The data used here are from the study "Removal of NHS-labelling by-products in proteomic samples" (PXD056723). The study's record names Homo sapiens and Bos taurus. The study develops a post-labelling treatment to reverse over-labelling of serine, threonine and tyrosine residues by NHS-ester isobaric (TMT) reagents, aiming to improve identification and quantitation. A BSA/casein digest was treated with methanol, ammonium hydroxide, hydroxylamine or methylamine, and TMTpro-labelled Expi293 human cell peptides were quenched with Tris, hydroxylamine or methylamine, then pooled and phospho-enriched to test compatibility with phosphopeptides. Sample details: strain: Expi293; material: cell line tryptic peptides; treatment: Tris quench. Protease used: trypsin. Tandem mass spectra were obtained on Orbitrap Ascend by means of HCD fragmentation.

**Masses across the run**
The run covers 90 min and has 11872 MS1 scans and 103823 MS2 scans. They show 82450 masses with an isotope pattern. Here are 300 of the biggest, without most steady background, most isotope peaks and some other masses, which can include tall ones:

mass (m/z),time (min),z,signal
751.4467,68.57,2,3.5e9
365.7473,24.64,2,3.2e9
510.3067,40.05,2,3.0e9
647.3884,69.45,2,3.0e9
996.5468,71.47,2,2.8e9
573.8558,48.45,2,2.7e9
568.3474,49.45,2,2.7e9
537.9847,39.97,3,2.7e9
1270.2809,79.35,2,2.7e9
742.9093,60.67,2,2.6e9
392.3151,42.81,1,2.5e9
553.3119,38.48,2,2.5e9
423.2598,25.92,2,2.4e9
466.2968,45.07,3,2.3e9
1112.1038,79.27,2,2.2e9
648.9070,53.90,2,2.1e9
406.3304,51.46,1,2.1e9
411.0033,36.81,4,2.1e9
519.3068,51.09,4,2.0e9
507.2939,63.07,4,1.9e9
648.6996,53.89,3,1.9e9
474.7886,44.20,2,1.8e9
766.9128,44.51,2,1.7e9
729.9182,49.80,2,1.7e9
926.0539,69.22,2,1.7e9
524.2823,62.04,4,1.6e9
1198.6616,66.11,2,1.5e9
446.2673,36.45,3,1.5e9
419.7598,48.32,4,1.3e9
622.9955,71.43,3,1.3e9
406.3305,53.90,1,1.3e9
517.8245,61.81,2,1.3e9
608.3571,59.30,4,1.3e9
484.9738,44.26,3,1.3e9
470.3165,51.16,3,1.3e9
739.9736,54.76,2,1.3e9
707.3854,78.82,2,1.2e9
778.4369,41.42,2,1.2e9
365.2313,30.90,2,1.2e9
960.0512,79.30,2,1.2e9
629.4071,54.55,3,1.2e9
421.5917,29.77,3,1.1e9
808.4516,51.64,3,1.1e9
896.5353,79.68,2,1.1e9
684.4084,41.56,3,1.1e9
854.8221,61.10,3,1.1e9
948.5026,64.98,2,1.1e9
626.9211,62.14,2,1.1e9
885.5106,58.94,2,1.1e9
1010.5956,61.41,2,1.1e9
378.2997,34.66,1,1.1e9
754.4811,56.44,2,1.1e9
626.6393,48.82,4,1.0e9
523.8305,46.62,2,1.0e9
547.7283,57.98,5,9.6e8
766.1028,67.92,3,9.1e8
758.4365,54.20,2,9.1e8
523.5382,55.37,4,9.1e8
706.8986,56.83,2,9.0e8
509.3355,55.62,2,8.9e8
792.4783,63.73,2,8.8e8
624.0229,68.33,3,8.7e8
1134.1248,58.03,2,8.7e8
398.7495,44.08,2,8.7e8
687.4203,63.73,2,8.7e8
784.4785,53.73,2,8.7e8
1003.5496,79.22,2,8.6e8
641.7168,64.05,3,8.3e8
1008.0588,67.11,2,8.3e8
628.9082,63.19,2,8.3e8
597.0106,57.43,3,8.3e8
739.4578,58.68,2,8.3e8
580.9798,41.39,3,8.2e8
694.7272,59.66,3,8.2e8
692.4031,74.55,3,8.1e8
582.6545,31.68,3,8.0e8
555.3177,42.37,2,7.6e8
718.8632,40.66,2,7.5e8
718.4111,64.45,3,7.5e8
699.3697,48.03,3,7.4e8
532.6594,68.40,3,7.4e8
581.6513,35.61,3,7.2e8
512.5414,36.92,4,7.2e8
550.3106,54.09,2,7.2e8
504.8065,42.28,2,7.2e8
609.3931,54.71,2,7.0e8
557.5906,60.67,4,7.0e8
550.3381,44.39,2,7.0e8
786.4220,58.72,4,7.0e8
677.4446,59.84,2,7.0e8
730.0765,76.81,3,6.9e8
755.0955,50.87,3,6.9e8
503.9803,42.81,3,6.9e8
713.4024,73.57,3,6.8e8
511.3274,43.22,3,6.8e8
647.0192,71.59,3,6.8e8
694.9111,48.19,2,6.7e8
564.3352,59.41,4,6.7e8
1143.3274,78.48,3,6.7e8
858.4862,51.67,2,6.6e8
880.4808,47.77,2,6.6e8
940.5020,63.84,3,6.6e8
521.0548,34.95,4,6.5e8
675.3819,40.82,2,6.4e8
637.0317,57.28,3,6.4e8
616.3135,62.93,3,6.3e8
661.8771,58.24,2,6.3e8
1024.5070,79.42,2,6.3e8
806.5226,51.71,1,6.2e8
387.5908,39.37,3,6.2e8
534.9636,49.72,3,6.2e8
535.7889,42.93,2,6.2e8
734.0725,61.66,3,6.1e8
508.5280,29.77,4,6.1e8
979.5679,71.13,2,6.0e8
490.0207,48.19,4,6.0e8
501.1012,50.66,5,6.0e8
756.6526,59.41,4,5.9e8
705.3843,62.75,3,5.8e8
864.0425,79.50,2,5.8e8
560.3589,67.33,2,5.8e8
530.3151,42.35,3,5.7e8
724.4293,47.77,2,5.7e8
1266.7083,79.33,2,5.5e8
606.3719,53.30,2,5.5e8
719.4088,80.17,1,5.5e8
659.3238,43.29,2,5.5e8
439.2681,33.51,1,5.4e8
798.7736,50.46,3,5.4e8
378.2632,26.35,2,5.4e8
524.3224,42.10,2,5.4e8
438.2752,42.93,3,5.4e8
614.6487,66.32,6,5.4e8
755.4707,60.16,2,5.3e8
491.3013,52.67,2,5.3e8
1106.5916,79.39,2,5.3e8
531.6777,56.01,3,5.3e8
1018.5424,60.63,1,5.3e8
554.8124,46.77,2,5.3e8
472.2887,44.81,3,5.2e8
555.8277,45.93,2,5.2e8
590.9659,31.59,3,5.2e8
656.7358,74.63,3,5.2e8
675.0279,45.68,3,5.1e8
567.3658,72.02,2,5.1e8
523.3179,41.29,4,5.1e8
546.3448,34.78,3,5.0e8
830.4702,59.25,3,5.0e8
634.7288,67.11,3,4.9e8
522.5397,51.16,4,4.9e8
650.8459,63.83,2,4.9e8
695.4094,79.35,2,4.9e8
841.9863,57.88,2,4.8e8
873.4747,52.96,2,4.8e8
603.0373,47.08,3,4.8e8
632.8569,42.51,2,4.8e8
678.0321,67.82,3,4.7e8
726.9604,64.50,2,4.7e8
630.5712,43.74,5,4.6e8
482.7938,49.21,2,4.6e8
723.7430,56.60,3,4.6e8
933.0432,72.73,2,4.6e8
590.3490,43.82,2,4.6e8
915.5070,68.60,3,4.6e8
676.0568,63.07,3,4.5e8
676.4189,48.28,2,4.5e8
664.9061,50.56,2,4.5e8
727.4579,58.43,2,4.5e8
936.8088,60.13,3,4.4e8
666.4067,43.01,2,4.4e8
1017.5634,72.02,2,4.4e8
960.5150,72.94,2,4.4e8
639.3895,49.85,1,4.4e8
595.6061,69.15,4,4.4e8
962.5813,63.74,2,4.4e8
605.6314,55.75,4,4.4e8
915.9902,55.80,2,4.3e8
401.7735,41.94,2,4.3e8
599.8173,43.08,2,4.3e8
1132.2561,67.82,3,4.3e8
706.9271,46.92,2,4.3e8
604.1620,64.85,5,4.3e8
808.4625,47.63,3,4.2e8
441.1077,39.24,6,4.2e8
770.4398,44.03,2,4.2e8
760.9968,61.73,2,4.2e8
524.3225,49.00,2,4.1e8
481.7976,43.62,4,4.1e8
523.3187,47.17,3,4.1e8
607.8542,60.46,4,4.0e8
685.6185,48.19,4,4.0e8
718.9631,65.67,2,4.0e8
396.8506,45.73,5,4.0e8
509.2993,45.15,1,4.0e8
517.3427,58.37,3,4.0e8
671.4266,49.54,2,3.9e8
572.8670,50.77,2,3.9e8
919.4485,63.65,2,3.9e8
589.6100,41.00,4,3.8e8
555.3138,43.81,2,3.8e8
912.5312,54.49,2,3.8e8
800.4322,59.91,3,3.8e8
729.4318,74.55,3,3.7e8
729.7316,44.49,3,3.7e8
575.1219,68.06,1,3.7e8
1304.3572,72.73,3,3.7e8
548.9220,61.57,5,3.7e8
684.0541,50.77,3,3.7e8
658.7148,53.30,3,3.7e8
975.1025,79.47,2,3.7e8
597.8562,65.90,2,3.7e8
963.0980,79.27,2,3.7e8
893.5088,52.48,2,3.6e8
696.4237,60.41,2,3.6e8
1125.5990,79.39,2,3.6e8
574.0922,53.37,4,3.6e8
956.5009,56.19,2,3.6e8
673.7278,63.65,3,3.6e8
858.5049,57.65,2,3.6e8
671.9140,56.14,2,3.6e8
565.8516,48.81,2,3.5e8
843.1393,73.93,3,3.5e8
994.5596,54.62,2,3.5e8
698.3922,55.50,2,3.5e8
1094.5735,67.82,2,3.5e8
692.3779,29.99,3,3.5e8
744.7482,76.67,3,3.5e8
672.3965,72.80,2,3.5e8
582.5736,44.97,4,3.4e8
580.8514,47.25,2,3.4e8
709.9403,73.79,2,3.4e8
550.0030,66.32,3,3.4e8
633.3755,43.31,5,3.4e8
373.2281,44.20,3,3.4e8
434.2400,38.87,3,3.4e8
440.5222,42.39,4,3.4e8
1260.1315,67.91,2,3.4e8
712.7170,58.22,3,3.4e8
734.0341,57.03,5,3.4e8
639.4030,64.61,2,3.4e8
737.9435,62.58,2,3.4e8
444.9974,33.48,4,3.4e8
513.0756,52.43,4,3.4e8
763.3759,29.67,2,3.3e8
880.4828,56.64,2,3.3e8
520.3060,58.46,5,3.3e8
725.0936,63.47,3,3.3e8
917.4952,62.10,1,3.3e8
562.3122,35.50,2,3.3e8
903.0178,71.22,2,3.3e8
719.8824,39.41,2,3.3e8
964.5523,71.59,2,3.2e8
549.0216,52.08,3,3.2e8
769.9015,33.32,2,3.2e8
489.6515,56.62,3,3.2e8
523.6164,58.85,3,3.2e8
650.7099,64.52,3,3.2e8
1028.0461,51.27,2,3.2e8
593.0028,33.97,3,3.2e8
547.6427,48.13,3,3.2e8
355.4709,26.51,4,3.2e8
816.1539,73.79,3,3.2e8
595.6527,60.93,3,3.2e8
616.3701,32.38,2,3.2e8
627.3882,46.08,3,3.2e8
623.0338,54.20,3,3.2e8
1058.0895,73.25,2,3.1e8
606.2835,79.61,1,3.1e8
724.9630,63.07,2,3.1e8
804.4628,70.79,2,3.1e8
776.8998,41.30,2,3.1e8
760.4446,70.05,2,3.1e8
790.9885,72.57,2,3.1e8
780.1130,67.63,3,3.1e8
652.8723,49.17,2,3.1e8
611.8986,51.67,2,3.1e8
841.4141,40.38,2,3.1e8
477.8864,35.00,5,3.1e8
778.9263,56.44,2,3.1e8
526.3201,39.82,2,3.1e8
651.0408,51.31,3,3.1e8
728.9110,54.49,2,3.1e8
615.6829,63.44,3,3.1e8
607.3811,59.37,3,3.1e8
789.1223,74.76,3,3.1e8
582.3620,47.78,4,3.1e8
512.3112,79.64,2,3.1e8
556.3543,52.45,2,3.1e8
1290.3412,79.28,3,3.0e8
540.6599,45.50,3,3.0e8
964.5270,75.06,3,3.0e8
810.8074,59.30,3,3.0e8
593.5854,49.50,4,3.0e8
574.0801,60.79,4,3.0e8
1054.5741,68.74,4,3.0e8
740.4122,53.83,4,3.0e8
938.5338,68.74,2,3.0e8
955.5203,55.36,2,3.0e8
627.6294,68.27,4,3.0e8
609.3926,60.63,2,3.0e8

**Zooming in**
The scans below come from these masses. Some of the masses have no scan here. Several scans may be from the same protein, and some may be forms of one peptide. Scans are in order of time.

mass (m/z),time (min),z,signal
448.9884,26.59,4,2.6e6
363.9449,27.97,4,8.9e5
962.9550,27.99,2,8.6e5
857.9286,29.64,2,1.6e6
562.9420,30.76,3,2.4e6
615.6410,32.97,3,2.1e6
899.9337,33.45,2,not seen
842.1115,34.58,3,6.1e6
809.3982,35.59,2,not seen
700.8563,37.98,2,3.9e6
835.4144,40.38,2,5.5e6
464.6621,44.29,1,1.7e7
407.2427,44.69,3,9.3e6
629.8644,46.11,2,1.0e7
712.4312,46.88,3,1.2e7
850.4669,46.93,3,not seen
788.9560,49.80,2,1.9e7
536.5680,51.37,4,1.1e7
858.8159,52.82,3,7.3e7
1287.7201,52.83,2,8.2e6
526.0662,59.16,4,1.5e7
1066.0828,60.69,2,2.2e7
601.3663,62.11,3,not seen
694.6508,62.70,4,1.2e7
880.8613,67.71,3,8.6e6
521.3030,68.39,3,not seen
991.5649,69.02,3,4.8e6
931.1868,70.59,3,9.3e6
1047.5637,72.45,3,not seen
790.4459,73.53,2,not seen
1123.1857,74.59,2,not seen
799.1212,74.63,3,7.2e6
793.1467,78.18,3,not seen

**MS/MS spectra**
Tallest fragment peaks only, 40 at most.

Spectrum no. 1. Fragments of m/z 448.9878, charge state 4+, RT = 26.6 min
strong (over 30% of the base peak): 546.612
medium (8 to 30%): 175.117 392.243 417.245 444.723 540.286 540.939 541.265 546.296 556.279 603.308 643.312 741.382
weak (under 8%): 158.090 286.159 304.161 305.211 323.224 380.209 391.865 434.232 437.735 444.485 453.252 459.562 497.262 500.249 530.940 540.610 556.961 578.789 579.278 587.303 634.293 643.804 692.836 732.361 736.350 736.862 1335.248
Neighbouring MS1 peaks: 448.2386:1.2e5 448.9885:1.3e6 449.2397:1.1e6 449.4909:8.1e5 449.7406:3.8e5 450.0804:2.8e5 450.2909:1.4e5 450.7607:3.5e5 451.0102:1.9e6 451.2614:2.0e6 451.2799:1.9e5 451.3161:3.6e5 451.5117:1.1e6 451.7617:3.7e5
Peptide: [TMTpro]-SVEREERGELER - very high, 99%
Ion assignments:
mz,ion
175.12,y1
304.16,y2
417.25,y3
546.30,y4
603.31,y5
380.21,y6 2+
444.72,y7 2+
587.30,y9 2+
391.87,y9 3+
392.24,b1
453.25,b5 2+
497.26,b10 3+
540.29,b11 3+
158.09,y1-NH3
500.25,y8-H2O 2+
578.79,y9-NH3 2+
643.31,y10-NH3 2+
692.84,y11-NH3 2+
444.49,prec-H2O 4+

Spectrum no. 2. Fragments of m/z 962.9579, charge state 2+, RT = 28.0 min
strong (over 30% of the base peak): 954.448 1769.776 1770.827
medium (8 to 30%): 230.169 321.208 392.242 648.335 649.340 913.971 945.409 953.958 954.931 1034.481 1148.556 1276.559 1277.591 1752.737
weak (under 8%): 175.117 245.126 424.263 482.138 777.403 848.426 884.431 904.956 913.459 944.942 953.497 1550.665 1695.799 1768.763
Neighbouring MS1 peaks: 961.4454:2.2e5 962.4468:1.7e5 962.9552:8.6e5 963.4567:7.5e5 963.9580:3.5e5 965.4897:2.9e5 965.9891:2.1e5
Peptide: [TMTpro]-SQEGANGEAESGELSR - very high, 99%
Ion assignments:
mz,ion
175.12,y1
648.34,y6
848.43,y8
1034.48,y10
1276.56,y13
392.24,b1
649.34,b3
777.40,b5
1148.56,b9
1277.59,b10
1550.67,b13
245.13,y2-NH3
953.96,prec-H2O 2+
954.45,prec-NH3 2+

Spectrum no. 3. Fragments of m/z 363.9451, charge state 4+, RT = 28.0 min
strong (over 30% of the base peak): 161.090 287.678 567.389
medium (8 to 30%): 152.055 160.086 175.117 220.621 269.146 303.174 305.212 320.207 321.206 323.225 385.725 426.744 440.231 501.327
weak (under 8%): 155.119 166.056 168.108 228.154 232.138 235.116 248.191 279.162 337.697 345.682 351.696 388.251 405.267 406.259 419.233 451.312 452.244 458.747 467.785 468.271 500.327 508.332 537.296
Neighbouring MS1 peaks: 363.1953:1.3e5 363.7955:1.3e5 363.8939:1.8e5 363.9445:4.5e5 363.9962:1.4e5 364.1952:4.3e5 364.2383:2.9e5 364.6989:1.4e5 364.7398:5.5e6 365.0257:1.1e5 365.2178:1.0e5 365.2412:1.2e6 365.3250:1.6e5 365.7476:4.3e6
Peptide: [TMTpro]-M[Oxidation]LHVDPHQR - very high, 99%
Ion assignments:
mz,ion
175.12,y1
303.17,y2
440.23,y3
220.62,y3 2+
269.15,y4 2+
452.24,b1
351.70,b3 2+
458.75,b5 2+
501.33,b2-CH4SO
305.21,whole tag

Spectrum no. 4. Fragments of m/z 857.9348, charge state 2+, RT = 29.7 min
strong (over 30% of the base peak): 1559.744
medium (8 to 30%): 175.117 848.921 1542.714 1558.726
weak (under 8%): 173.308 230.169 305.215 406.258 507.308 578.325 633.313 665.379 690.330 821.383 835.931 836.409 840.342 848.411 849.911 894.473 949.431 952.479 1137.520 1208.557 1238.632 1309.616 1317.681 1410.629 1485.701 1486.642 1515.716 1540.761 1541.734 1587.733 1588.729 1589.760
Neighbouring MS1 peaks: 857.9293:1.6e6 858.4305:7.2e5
Peptide: [TMTpro]-TTASTQMNVQSSR - very high, 99%
Ion assignments:
mz,ion
175.12,y1
821.38,y7
949.43,y8
1137.52,y10
1208.56,y11
1309.62,y12
406.26,b1
507.31,b2
665.38,b4
894.47,b6
1238.63,b9
1540.76,b12
848.92,prec-H2O 2+

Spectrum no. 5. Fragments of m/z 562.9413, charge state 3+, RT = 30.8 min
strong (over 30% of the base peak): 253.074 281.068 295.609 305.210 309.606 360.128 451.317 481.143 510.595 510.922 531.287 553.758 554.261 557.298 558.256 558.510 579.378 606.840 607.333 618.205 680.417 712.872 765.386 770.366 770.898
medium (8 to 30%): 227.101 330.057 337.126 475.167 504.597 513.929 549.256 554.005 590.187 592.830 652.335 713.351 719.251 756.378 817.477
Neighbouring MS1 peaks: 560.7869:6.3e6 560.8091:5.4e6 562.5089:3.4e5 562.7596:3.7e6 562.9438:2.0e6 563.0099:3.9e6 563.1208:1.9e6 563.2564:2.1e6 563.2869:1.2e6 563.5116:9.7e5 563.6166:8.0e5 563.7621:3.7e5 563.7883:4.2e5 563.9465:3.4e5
Peptide: [TMTpro]-HSEGLREVPDDE - high, 90%
Ion assignments:
mz,ion
475.17,y4
557.30,b7 2+
606.84,b8 2+
712.87,b10 2+

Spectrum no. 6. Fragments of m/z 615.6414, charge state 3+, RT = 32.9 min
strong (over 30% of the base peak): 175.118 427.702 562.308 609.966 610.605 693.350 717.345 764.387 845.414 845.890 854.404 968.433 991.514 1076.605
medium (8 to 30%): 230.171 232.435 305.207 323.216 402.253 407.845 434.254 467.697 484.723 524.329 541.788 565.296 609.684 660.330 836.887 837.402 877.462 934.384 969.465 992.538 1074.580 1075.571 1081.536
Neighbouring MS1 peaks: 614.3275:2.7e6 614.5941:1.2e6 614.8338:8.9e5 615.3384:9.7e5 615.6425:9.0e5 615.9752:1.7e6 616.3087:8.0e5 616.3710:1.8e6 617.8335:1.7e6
Peptide: [TMTpro]-EQMALNHGEEQVR - very high, 99%
Ion assignments:
mz,ion
175.12,y1
402.25,y3
660.33,y5
717.35,y6
854.40,y7
427.70,y7 2+
968.43,y8
484.72,y8 2+
1081.54,y9
434.25,b1
562.31,b2
693.35,b3
764.39,b4
877.46,b5
991.51,b6
609.97,prec-NH3 3+

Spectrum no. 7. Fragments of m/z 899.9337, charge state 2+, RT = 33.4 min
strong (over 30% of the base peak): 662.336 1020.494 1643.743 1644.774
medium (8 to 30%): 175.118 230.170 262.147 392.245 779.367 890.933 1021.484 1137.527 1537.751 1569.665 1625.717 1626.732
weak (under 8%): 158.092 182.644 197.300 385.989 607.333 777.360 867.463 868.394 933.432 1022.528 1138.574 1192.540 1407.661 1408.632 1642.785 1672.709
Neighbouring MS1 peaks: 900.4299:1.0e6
Peptide: [TMTpro]-SSQGDSGVDLSAESR - very high, 99%
Ion assignments:
mz,ion
175.12,y1
262.15,y2
662.34,y6
777.36,y7
1020.49,y10
1192.54,y12
392.25,b1
607.33,b3
1137.53,b9
158.09,y1-NH3
890.93,prec-H2O 2+

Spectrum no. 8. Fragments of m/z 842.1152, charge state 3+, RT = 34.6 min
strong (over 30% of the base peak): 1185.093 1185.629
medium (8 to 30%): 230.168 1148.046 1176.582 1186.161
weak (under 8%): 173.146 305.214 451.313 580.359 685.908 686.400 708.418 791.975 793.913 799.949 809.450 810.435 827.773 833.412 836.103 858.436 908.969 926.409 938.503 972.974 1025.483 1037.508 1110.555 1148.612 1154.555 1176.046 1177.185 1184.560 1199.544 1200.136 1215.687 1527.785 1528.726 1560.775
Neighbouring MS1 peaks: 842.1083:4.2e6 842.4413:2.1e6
Peptide: [TMTpro]-GSC[Carbamidomethyl]STEVEK[TMTpro]ETQEK[TMTpro] - very high, 99%
Ion assignments:
mz,ion
451.31,y1
580.36,y2
708.42,y3
809.45,y4
938.50,y5
685.91,y6 2+
799.95,y8 2+
926.41,b6
1025.48,b7
793.91,b9 2+
858.44,b10 2+
908.97,b11 2+
972.97,b12 2+
1037.51,b13 2+
836.10,prec-H2O 3+
305.21,whole tag

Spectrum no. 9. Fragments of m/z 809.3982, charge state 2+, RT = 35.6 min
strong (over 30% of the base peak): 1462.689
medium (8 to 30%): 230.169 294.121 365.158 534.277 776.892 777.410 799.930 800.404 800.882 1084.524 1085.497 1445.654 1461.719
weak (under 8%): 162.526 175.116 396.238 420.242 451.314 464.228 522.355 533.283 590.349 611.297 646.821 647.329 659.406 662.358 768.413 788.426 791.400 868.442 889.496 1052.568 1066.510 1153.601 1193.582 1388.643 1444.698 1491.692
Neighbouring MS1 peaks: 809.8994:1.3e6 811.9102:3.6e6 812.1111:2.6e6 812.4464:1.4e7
Peptide: [TMTpro]-NDSESSGVLYSR - high, 90%
Ion assignments:
mz,ion
175.12,y1
868.44,y8
1084.52,y10
534.28,b2
1193.58,b9
1066.51,y10-H2O
800.88,prec-NH3 2+

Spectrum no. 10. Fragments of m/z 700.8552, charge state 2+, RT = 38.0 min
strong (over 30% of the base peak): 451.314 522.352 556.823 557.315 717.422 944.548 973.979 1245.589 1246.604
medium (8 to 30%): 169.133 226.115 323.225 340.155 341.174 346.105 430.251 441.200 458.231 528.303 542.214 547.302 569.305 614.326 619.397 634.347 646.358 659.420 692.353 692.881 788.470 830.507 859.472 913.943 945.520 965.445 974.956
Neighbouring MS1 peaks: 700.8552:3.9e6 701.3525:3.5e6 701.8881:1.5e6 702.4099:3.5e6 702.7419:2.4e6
Peptide: [Acetyl]-MDGPVAEHAK[TMTpro] - very high, 99%
Ion assignments:
mz,ion
451.31,y1
522.35,y2
659.42,y3
788.47,y4
430.25,y5 2+
528.30,y7 2+
556.82,y8 2+
614.33,y9 2+
346.11,b3
692.35,prec-NH3 2+

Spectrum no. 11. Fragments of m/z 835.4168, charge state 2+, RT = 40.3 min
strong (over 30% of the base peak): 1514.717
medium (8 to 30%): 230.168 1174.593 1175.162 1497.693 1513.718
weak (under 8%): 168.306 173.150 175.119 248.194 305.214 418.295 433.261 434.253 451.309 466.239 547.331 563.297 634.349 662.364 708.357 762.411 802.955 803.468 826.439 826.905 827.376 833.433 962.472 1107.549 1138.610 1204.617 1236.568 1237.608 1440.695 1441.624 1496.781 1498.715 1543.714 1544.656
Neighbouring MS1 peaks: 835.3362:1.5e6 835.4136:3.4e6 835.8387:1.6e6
Peptide: [TMTpro]-EEAQAEIEQYR - very high, 99%
Ion assignments:
mz,ion
175.12,y1
466.24,y3
708.36,y5
1107.55,y9
1236.57,y10
434.25,b1
563.30,b2
634.35,b3
833.43,b5
962.47,b6
1204.62,b8
826.91,prec-NH3 2+
305.21,whole tag

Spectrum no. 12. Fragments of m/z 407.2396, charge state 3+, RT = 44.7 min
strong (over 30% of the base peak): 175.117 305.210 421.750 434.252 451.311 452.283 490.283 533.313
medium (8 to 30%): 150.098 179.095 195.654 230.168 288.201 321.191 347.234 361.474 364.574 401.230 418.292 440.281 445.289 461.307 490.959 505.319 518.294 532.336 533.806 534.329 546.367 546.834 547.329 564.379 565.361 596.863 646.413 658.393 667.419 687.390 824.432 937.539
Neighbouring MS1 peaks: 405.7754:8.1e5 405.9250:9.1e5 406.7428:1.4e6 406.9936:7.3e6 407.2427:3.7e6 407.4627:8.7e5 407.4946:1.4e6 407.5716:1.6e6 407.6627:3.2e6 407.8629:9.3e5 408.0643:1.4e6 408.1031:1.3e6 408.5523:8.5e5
Peptide: no confident match

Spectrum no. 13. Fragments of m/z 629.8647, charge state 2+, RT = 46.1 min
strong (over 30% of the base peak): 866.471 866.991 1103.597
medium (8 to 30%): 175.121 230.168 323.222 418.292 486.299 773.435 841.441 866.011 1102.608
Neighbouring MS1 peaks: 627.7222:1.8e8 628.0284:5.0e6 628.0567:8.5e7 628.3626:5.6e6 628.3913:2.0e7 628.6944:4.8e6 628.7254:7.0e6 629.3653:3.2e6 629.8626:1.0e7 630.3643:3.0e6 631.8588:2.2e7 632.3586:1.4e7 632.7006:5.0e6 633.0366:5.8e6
Peptide: [TMTpro]-LPEEPITR - high, 90%
Ion assignments:
mz,ion
175.12,y1
486.30,y4
841.44,y7
418.29,b1
773.44,b4

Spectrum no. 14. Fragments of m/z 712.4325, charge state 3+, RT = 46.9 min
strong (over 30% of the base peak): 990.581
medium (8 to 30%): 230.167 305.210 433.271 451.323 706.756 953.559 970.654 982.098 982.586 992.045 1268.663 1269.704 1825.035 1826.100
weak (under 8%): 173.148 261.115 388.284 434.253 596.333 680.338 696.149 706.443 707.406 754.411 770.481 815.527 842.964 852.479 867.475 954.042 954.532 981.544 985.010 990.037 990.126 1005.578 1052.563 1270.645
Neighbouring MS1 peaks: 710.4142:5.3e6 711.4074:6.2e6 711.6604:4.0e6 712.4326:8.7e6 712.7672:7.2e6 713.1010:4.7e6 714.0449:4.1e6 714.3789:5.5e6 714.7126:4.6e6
Peptide: [TMTpro]-QYTGINAISK[TMTpro]K[TMTpro] - very high, 99%
Ion assignments:
mz,ion
451.32,y1
970.65,y3
770.48,y9 2+
433.27,b1
596.33,b2
754.41,b4
867.48,b5
981.54,b6
1052.56,b7
706.44,prec-H2O 3+
706.76,prec-NH3 3+
305.21,whole tag

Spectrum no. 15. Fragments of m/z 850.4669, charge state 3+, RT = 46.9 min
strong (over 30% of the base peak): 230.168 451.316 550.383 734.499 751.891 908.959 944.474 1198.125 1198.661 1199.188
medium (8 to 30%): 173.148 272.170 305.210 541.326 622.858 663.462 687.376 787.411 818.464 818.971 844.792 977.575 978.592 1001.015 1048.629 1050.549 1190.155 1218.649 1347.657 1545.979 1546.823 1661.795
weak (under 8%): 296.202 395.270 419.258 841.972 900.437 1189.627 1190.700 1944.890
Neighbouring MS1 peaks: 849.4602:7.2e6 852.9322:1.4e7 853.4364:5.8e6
Peptide: [TMTpro]-NK[TMTpro]TEYEEAQNAIVK[TMTpro] - high, 90%
Ion assignments:
mz,ion
451.32,y1
550.38,y2
663.46,y3
734.50,y4
419.26,b1
541.33,b4 2+
622.86,b5 2+
687.38,b6 2+
751.89,b7 2+
787.41,b8 2+
844.79,prec-NH3 3+
305.21,whole tag

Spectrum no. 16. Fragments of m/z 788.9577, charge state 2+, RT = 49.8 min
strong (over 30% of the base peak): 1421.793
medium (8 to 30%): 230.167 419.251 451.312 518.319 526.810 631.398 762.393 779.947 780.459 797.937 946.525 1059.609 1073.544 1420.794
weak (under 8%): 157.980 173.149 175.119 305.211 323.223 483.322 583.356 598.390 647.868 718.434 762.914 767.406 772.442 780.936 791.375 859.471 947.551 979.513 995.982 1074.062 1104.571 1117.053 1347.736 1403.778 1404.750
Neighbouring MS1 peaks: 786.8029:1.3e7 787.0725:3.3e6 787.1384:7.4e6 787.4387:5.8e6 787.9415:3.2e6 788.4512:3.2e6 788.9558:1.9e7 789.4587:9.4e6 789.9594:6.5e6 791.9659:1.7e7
Peptide: [TMTpro]-NVISSSSFK[TMTpro] - very high, 99%
Ion assignments:
mz,ion
451.31,y1
598.39,y2
772.44,y4
859.47,y5
419.25,b1
518.32,b2
631.40,b3
718.43,b4
979.51,b7
779.95,prec-H2O 2+
305.21,whole tag

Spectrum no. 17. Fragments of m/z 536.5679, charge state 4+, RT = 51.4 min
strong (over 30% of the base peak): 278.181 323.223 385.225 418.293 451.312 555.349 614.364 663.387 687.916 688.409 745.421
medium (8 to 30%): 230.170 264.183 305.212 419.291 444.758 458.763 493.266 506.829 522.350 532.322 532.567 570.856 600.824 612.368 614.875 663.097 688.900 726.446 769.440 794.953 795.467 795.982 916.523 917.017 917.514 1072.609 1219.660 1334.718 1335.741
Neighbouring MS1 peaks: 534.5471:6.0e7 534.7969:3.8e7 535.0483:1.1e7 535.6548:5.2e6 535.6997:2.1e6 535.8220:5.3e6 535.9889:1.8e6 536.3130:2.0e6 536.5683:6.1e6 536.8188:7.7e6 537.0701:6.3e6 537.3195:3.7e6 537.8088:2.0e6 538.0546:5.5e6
Peptide: [TMTpro]-LHVDPHQRLTAALVLR - moderate, 75%
Ion assignments:
mz,ion
506.83,y9 2+
570.86,y10 2+
687.92,y12 2+
745.42,y13 2+
794.95,y14 2+
418.29,b1
555.35,b2
278.18,b2 2+
769.44,b4
385.23,b4 2+
726.45,y7-NH3
493.27,b6-H2O 2+
305.21,whole tag

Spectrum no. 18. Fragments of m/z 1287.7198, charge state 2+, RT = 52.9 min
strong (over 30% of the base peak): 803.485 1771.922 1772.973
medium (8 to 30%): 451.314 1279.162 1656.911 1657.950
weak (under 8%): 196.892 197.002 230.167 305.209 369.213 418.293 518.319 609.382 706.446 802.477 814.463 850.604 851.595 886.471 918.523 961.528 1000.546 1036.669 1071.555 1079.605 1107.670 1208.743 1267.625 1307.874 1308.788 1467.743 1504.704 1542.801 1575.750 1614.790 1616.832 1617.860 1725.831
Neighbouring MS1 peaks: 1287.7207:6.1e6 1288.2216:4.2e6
Peptide: [TMTpro]-LK[TMTpro]GEATVSFDDPPSAK[TMTpro] - very high, 99%
Ion assignments:
mz,ion
451.31,y1
609.38,y3
706.45,y4
803.49,y5
918.52,y6
1267.63,y9
1467.74,y11
418.29,b1
850.60,b2
1036.67,b4
1107.67,b5
1208.74,b6
1656.91,b10
1771.92,b11
886.47,b11 2+
305.21,whole tag

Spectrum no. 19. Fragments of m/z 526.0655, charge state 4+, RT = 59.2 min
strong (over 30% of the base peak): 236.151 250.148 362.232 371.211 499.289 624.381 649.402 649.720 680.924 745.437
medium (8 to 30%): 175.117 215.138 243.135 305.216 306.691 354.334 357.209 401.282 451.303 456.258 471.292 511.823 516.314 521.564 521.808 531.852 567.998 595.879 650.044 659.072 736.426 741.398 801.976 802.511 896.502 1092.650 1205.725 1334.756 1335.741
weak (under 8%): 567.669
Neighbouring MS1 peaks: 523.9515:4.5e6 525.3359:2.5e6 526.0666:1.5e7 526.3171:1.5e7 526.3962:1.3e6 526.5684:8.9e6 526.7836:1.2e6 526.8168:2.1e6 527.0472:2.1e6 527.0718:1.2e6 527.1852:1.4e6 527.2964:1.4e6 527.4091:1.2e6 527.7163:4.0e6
Peptide: [TMTpro]-GHLEIGEK[TMTpro]LDIIR - very high, 99%
Ion assignments:
mz,ion
175.12,y1
401.28,y3
516.31,y4
595.88,y7 2+
624.38,y8 2+
680.92,y9 2+
745.44,y10 2+
801.98,y11 2+
362.23,b1
499.29,b2
250.15,b2 2+
306.69,b3 2+
371.21,b4 2+
456.26,b6 2+
567.67,b10 3+
736.43,y10-H2O 2+
471.29,a2
521.56,prec-H2O 4+
521.81,prec-NH3 4+
568.00,b10 3+ M+1

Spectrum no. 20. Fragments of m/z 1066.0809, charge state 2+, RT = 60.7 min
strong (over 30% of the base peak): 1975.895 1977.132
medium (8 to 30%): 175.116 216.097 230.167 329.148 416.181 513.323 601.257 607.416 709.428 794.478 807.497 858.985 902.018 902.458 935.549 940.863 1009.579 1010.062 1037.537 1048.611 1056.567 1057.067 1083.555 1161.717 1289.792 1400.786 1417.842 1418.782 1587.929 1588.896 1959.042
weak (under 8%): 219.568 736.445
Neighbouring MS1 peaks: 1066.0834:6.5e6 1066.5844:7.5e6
Peptide: [Acetyl]-ASQSQGIQQLLQAEK[TMTpro]R - very high, 99%
Ion assignments:
mz,ion
175.12,y1
607.42,y2
807.50,y4
935.55,y5
1161.72,y7
1289.79,y8
1417.84,y9
709.43,y9 2+
1587.93,y11
794.48,y11 2+
902.02,y13 2+
1009.58,y15 2+
329.15,b3
416.18,b4
601.26,b6
1083.56,b10
1057.07,prec-H2O 2+
216.10,internal SQ

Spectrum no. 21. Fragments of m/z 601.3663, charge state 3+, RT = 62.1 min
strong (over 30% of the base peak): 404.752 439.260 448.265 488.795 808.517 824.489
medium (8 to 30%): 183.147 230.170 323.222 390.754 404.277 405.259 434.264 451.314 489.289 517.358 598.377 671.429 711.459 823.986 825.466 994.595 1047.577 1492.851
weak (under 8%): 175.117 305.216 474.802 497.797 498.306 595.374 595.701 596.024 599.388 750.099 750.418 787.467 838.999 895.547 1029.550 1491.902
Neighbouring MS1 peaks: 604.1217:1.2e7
Peptide: [TMTpro]-VLPGHSVPLFK[TMTpro] - high, 90%
Ion assignments:
mz,ion
451.31,y1
598.38,y2
711.46,y3
808.52,y4
404.28,b1
517.36,b2
671.43,b4
404.75,b5 2+
448.27,b6 2+
994.60,b7
497.80,b7 2+
489.29,y6-NH3 2+
439.26,b6-H2O 2+
488.80,b7-H2O 2+
595.37,prec-H2O 3+
595.70,prec-NH3 3+

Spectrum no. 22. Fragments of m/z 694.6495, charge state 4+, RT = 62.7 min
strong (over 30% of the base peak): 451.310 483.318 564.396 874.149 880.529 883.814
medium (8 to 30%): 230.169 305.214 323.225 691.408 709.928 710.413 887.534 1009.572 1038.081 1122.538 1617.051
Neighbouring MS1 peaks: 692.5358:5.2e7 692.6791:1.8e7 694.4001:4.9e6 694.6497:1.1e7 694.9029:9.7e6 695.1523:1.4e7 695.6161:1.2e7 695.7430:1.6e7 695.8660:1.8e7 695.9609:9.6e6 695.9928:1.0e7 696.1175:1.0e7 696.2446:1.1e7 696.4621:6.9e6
Peptide: [TMTpro]-DLK[TMTpro]PENILLDEEGHIK[TMTpro] - high, 90%
Ion assignments:
mz,ion
887.53,y5
483.32,b3 2+
709.93,b7 2+
880.53,b10 2+
1009.57,b12 2+
1038.08,b13 2+
305.21,whole tag

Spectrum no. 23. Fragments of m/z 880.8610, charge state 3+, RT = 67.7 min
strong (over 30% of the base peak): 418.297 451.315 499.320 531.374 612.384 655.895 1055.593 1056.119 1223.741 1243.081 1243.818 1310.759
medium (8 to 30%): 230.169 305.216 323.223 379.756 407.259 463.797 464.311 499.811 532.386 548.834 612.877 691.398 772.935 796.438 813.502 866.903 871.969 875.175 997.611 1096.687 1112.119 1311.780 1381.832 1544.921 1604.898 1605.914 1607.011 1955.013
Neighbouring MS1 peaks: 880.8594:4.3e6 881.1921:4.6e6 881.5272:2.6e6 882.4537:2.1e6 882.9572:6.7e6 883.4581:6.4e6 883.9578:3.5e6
Peptide: [TMTpro]-LLPQGLAVYASPENK[TMTpro]K[TMTpro] - very high, 99%
Ion assignments:
mz,ion
451.32,y1
1223.74,y5
612.38,y5 2+
1310.76,y6
655.90,y6 2+
1381.83,y7
691.40,y7 2+
1544.92,y8
772.94,y8 2+
1055.59,y14 2+
1112.12,y15 2+
418.30,b1
531.37,b2
813.50,b5
997.61,b7
1096.69,b8
875.18,prec-NH3 3+

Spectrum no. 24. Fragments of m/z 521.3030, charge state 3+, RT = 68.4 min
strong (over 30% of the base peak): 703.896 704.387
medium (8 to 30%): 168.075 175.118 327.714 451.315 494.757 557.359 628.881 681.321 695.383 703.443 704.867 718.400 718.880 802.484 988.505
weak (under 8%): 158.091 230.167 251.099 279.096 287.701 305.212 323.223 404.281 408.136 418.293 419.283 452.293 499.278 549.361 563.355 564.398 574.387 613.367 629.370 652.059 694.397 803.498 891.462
Peptide: [TMTpro]-LRPPIMIMMR - very high, 99%
Ion assignments:
mz,ion
175.12,y1
681.32,y5
891.46,y7
988.51,y8
494.76,y8 2+
418.29,b1
574.39,b2
287.70,b2 2+
563.36,b7 2+
628.88,b8 2+
694.40,b9 2+
158.09,y1-NH3
327.71,b3-NH3 2+
305.21,whole tag

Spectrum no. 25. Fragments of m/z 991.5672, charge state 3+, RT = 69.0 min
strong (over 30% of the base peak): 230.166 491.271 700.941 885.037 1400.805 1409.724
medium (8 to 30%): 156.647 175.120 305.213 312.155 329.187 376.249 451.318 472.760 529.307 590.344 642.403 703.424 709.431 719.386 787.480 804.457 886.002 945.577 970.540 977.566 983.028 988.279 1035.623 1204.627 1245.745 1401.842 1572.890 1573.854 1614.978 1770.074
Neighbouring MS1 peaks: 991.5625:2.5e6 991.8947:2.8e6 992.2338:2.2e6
Peptide: [TMTpro]-ADVLTTGAGNPVGDK[TMTpro]LNVITVGPR - high, 90%
Ion assignments:
mz,ion
175.12,y1
329.19,y3
529.31,y5
642.40,y6
700.94,y10 2+
885.04,y14 2+
970.54,y16 2+
376.25,b1
491.27,b2
590.34,b3
703.42,b4
804.46,b5
1204.63,b10
305.21,whole tag

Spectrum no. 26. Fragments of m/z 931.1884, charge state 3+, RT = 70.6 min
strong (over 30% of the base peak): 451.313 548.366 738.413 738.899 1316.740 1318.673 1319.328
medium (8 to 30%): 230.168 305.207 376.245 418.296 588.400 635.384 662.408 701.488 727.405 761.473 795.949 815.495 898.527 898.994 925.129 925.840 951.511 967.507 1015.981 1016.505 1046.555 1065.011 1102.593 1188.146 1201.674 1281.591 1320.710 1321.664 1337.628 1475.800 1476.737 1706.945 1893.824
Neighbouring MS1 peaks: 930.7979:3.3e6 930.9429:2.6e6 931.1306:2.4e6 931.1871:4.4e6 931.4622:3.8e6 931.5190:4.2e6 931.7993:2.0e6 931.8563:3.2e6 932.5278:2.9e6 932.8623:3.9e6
Peptide: [TMTpro]-IGIIGGTGLDDPEILEGRTEK[TMTpro] - high, 90%
Ion assignments:
mz,ion
451.31,y1
738.41,y10 2+
795.95,y11 2+
1102.59,y18 2+
418.30,b1
588.40,b3
701.49,b4
1316.74,b11

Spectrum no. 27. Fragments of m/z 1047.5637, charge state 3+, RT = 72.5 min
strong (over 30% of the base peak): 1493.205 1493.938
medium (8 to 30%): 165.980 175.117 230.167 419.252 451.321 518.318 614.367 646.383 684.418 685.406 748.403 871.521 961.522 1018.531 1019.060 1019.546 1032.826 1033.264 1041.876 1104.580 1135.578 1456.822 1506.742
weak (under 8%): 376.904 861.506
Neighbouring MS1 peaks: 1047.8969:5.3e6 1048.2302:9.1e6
Peptide: [TMTpro]-NVTELNEPLSNEERNLLSVAYK[TMTpro] - high, 90%
Ion assignments:
mz,ion
451.32,y1
614.37,y2
685.41,y3
871.52,y5
684.42,y9 2+
1019.06,y15 2+
419.25,b1
518.32,b2
748.40,b4
861.51,b5
1104.58,b7
1135.58,b17 2+
961.52,y14-H2O 2+
1041.88,prec-NH3 3+

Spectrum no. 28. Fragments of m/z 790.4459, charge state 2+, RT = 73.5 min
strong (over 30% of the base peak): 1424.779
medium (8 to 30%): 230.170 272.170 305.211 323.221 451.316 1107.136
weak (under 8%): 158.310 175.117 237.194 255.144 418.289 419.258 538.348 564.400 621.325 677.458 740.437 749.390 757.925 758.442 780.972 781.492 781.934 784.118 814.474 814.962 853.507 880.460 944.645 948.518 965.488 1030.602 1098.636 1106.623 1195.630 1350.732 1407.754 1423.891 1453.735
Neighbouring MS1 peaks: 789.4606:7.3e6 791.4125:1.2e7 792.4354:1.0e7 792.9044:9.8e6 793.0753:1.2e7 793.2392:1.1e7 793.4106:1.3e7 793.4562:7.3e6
Peptide: [TMTpro]-NMAQFSVLLPR - very high, 99%
Ion assignments:
mz,ion
175.12,y1
272.17,y2
1030.60,y9
419.26,b1
621.33,b3
749.39,b4
1195.63,b8
255.14,y2-NH3
814.47,y7-NH3
965.49,b6-H2O
781.93,prec-NH3 2+
305.21,whole tag

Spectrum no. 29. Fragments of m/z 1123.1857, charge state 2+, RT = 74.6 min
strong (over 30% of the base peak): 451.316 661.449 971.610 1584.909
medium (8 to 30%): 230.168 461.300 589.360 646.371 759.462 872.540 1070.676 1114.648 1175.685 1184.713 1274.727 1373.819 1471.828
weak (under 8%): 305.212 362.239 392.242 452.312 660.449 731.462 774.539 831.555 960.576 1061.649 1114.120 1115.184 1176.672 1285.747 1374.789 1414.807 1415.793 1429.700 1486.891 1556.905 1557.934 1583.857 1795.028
Peptide: [TMTpro]-GVQGIIVVNTEGIPIK[TMTpro] - very high, 99%
Ion assignments:
mz,ion
451.32,y1
661.45,y3
774.54,y4
831.56,y5
1061.65,y7
1175.69,y8
1373.82,y10
1486.89,y11
461.30,b2
589.36,b3
646.37,b4
759.46,b5
872.54,b6
971.61,b7
1070.68,b8
1184.71,b9
1414.81,b11
1471.83,b12
1584.91,b13
1795.03,b15
731.46,a5
305.21,whole tag

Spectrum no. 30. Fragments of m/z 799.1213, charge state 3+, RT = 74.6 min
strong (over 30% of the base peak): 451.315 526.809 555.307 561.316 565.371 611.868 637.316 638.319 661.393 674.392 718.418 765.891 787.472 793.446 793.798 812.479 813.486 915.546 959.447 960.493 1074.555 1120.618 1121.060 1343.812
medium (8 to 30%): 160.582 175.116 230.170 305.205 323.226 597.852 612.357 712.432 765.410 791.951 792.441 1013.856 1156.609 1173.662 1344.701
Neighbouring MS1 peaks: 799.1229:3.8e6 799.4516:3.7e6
Peptide: [TMTpro]-GAGALLQHGLVNFTFNK[TMTpro] - very high, 99%
Ion assignments:
mz,ion
451.32,y1
565.37,y2
712.43,y3
813.49,y4
1173.66,y7
915.55,b7
526.81,b8 2+
611.87,b10 2+
661.39,b11 2+
718.42,b12 2+
791.95,b13 2+
793.45,prec-NH3 3+

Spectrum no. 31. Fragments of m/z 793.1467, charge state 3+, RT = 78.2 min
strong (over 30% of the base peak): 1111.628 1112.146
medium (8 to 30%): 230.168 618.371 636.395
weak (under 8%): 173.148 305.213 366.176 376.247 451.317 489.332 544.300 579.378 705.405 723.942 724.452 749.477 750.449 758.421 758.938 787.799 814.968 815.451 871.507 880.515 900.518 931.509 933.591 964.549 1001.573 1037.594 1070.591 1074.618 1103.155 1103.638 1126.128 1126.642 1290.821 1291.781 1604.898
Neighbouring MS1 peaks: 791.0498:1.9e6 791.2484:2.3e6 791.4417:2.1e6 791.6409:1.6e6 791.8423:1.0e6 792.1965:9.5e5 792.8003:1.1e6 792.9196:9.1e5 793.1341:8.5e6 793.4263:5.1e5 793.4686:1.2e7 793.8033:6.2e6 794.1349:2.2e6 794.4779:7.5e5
Peptide: [TMTpro]-AIFLLIGHK[TMTpro]SDLQSAR - low, 50%
Ion assignments:
mz,ion
758.42,y11 2+
814.97,y12 2+
871.51,y13 2+
1001.57,y15 2+
376.25,b1
489.33,b2
636.40,b3
749.48,b4
305.21,whole tag

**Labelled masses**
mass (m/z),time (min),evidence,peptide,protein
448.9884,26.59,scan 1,[TMTpro]-SVEREERGELER,UTRN
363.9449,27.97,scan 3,[TMTpro]-M[Oxidation]LHVDPHQR,RPS6KA3 (or a close relative)
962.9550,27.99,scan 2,[TMTpro]-SQEGANGEAESGELSR,RABEP2
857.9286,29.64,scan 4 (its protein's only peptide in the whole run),[TMTpro]-TTASTQMNVQSSR,KIF21A (or a close relative) (rests on one peptide)
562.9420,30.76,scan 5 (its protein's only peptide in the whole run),[TMTpro]-HSEGLREVPDDE,MEAK7 (rests on one peptide)
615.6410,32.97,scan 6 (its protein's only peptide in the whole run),[TMTpro]-EQMALNHGEEQVR,BPGM (rests on one peptide)
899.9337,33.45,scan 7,[TMTpro]-SSQGDSGVDLSAESR,PRRC2B
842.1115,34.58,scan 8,[TMTpro]-GSC[Carbamidomethyl]STEVEK[TMTpro]ETQEK[TMTpro],ATP6V1G1
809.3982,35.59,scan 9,[TMTpro]-NDSESSGVLYSR,CRLF3
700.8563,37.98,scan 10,[Acetyl]-MDGPVAEHAK[TMTpro],SDSL
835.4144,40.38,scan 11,[TMTpro]-EEAQAEIEQYR,ATP6V1G1
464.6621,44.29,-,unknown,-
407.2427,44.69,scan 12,unknown,-
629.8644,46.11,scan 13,[TMTpro]-LPEEPITR,MRPL9
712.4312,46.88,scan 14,[TMTpro]-QYTGINAISK[TMTpro]K[TMTpro],ACTR3
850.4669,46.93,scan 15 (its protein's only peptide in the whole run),[TMTpro]-NK[TMTpro]TEYEEAQNAIVK[TMTpro],MSH2 (rests on one peptide)
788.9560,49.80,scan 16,[TMTpro]-NVISSSSFK[TMTpro],GPS1
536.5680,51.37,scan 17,[TMTpro]-LHVDPHQRLTAALVLR (uncertain),"RPS6KA3, if the peptide is right"
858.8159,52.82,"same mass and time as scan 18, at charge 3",[TMTpro]-LK[TMTpro]GEATVSFDDPPSAK[TMTpro],FUS
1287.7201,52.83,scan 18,[TMTpro]-LK[TMTpro]GEATVSFDDPPSAK[TMTpro],FUS
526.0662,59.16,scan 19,[TMTpro]-GHLEIGEK[TMTpro]LDIIR,SARS2
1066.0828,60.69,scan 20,[Acetyl]-ASQSQGIQQLLQAEK[TMTpro]R,ATP6V1G1 (or a close relative)
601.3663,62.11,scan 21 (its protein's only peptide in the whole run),[TMTpro]-VLPGHSVPLFK[TMTpro],TOPBP1 (rests on one peptide)
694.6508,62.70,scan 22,[TMTpro]-DLK[TMTpro]PENILLDEEGHIK[TMTpro],RPS6KA3 (or a close relative)
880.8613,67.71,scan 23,[TMTpro]-LLPQGLAVYASPENK[TMTpro]K[TMTpro],MRPL9
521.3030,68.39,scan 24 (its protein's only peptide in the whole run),[TMTpro]-LRPPIMIMMR,CYP51A1 (rests on one peptide)
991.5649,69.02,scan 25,[TMTpro]-ADVLTTGAGNPVGDK[TMTpro]LNVITVGPR,CAT
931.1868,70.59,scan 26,[TMTpro]-IGIIGGTGLDDPEILEGRTEK[TMTpro],MTAP
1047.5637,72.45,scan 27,[TMTpro]-NVTELNEPLSNEERNLLSVAYK[TMTpro],YWHAG
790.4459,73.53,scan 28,[TMTpro]-NMAQFSVLLPR,MTAP
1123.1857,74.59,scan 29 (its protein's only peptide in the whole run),[TMTpro]-GVQGIIVVNTEGIPIK[TMTpro],DYNLRB1 (rests on one peptide)
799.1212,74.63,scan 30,[TMTpro]-GAGALLQHGLVNFTFNK[TMTpro],SARS2
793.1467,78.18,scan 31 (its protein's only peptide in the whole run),[TMTpro]-AIFLLIGHK[TMTpro]SDLQSAR (uncertain),"RAB42, if the peptide is right (rests on one peptide)"

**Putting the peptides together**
- Scans 3 and 22: 2 peptides of Ribosomal protein S6 kinase alpha-3 (RPS6KA3, P51812). These scans cover residues 193-208 and 659-667 of its 740 residues. Each could also come from a close relative. Scan 17 may belong here too.
- Scans 8, 11 and 20: 3 peptides of V-type proton ATPase subunit G 1 (ATP6V1G1, O75348). These scans cover residues 2-17, 38-48 and 67-80 of its 118 residues. 1 of the peptides could also come from a close relative.
- Scans 13 and 23: 2 peptides of Large ribosomal subunit protein bL9m (MRPL9, Q9BYD2). These scans cover residues 123-138 and 208-215 of its 267 residues.
- Scans 19 and 30: 2 peptides of Serine--tRNA ligase, mitochondrial (SARS2, Q9NP81). These scans cover residues 204-216 and 233-249 of its 518 residues.
- Scans 26 and 28: 2 peptides of S-methyl-5'-thioadenosine phosphorylase (MTAP, Q13126). These scans cover residues 12-32 and 272-282 of its 283 residues.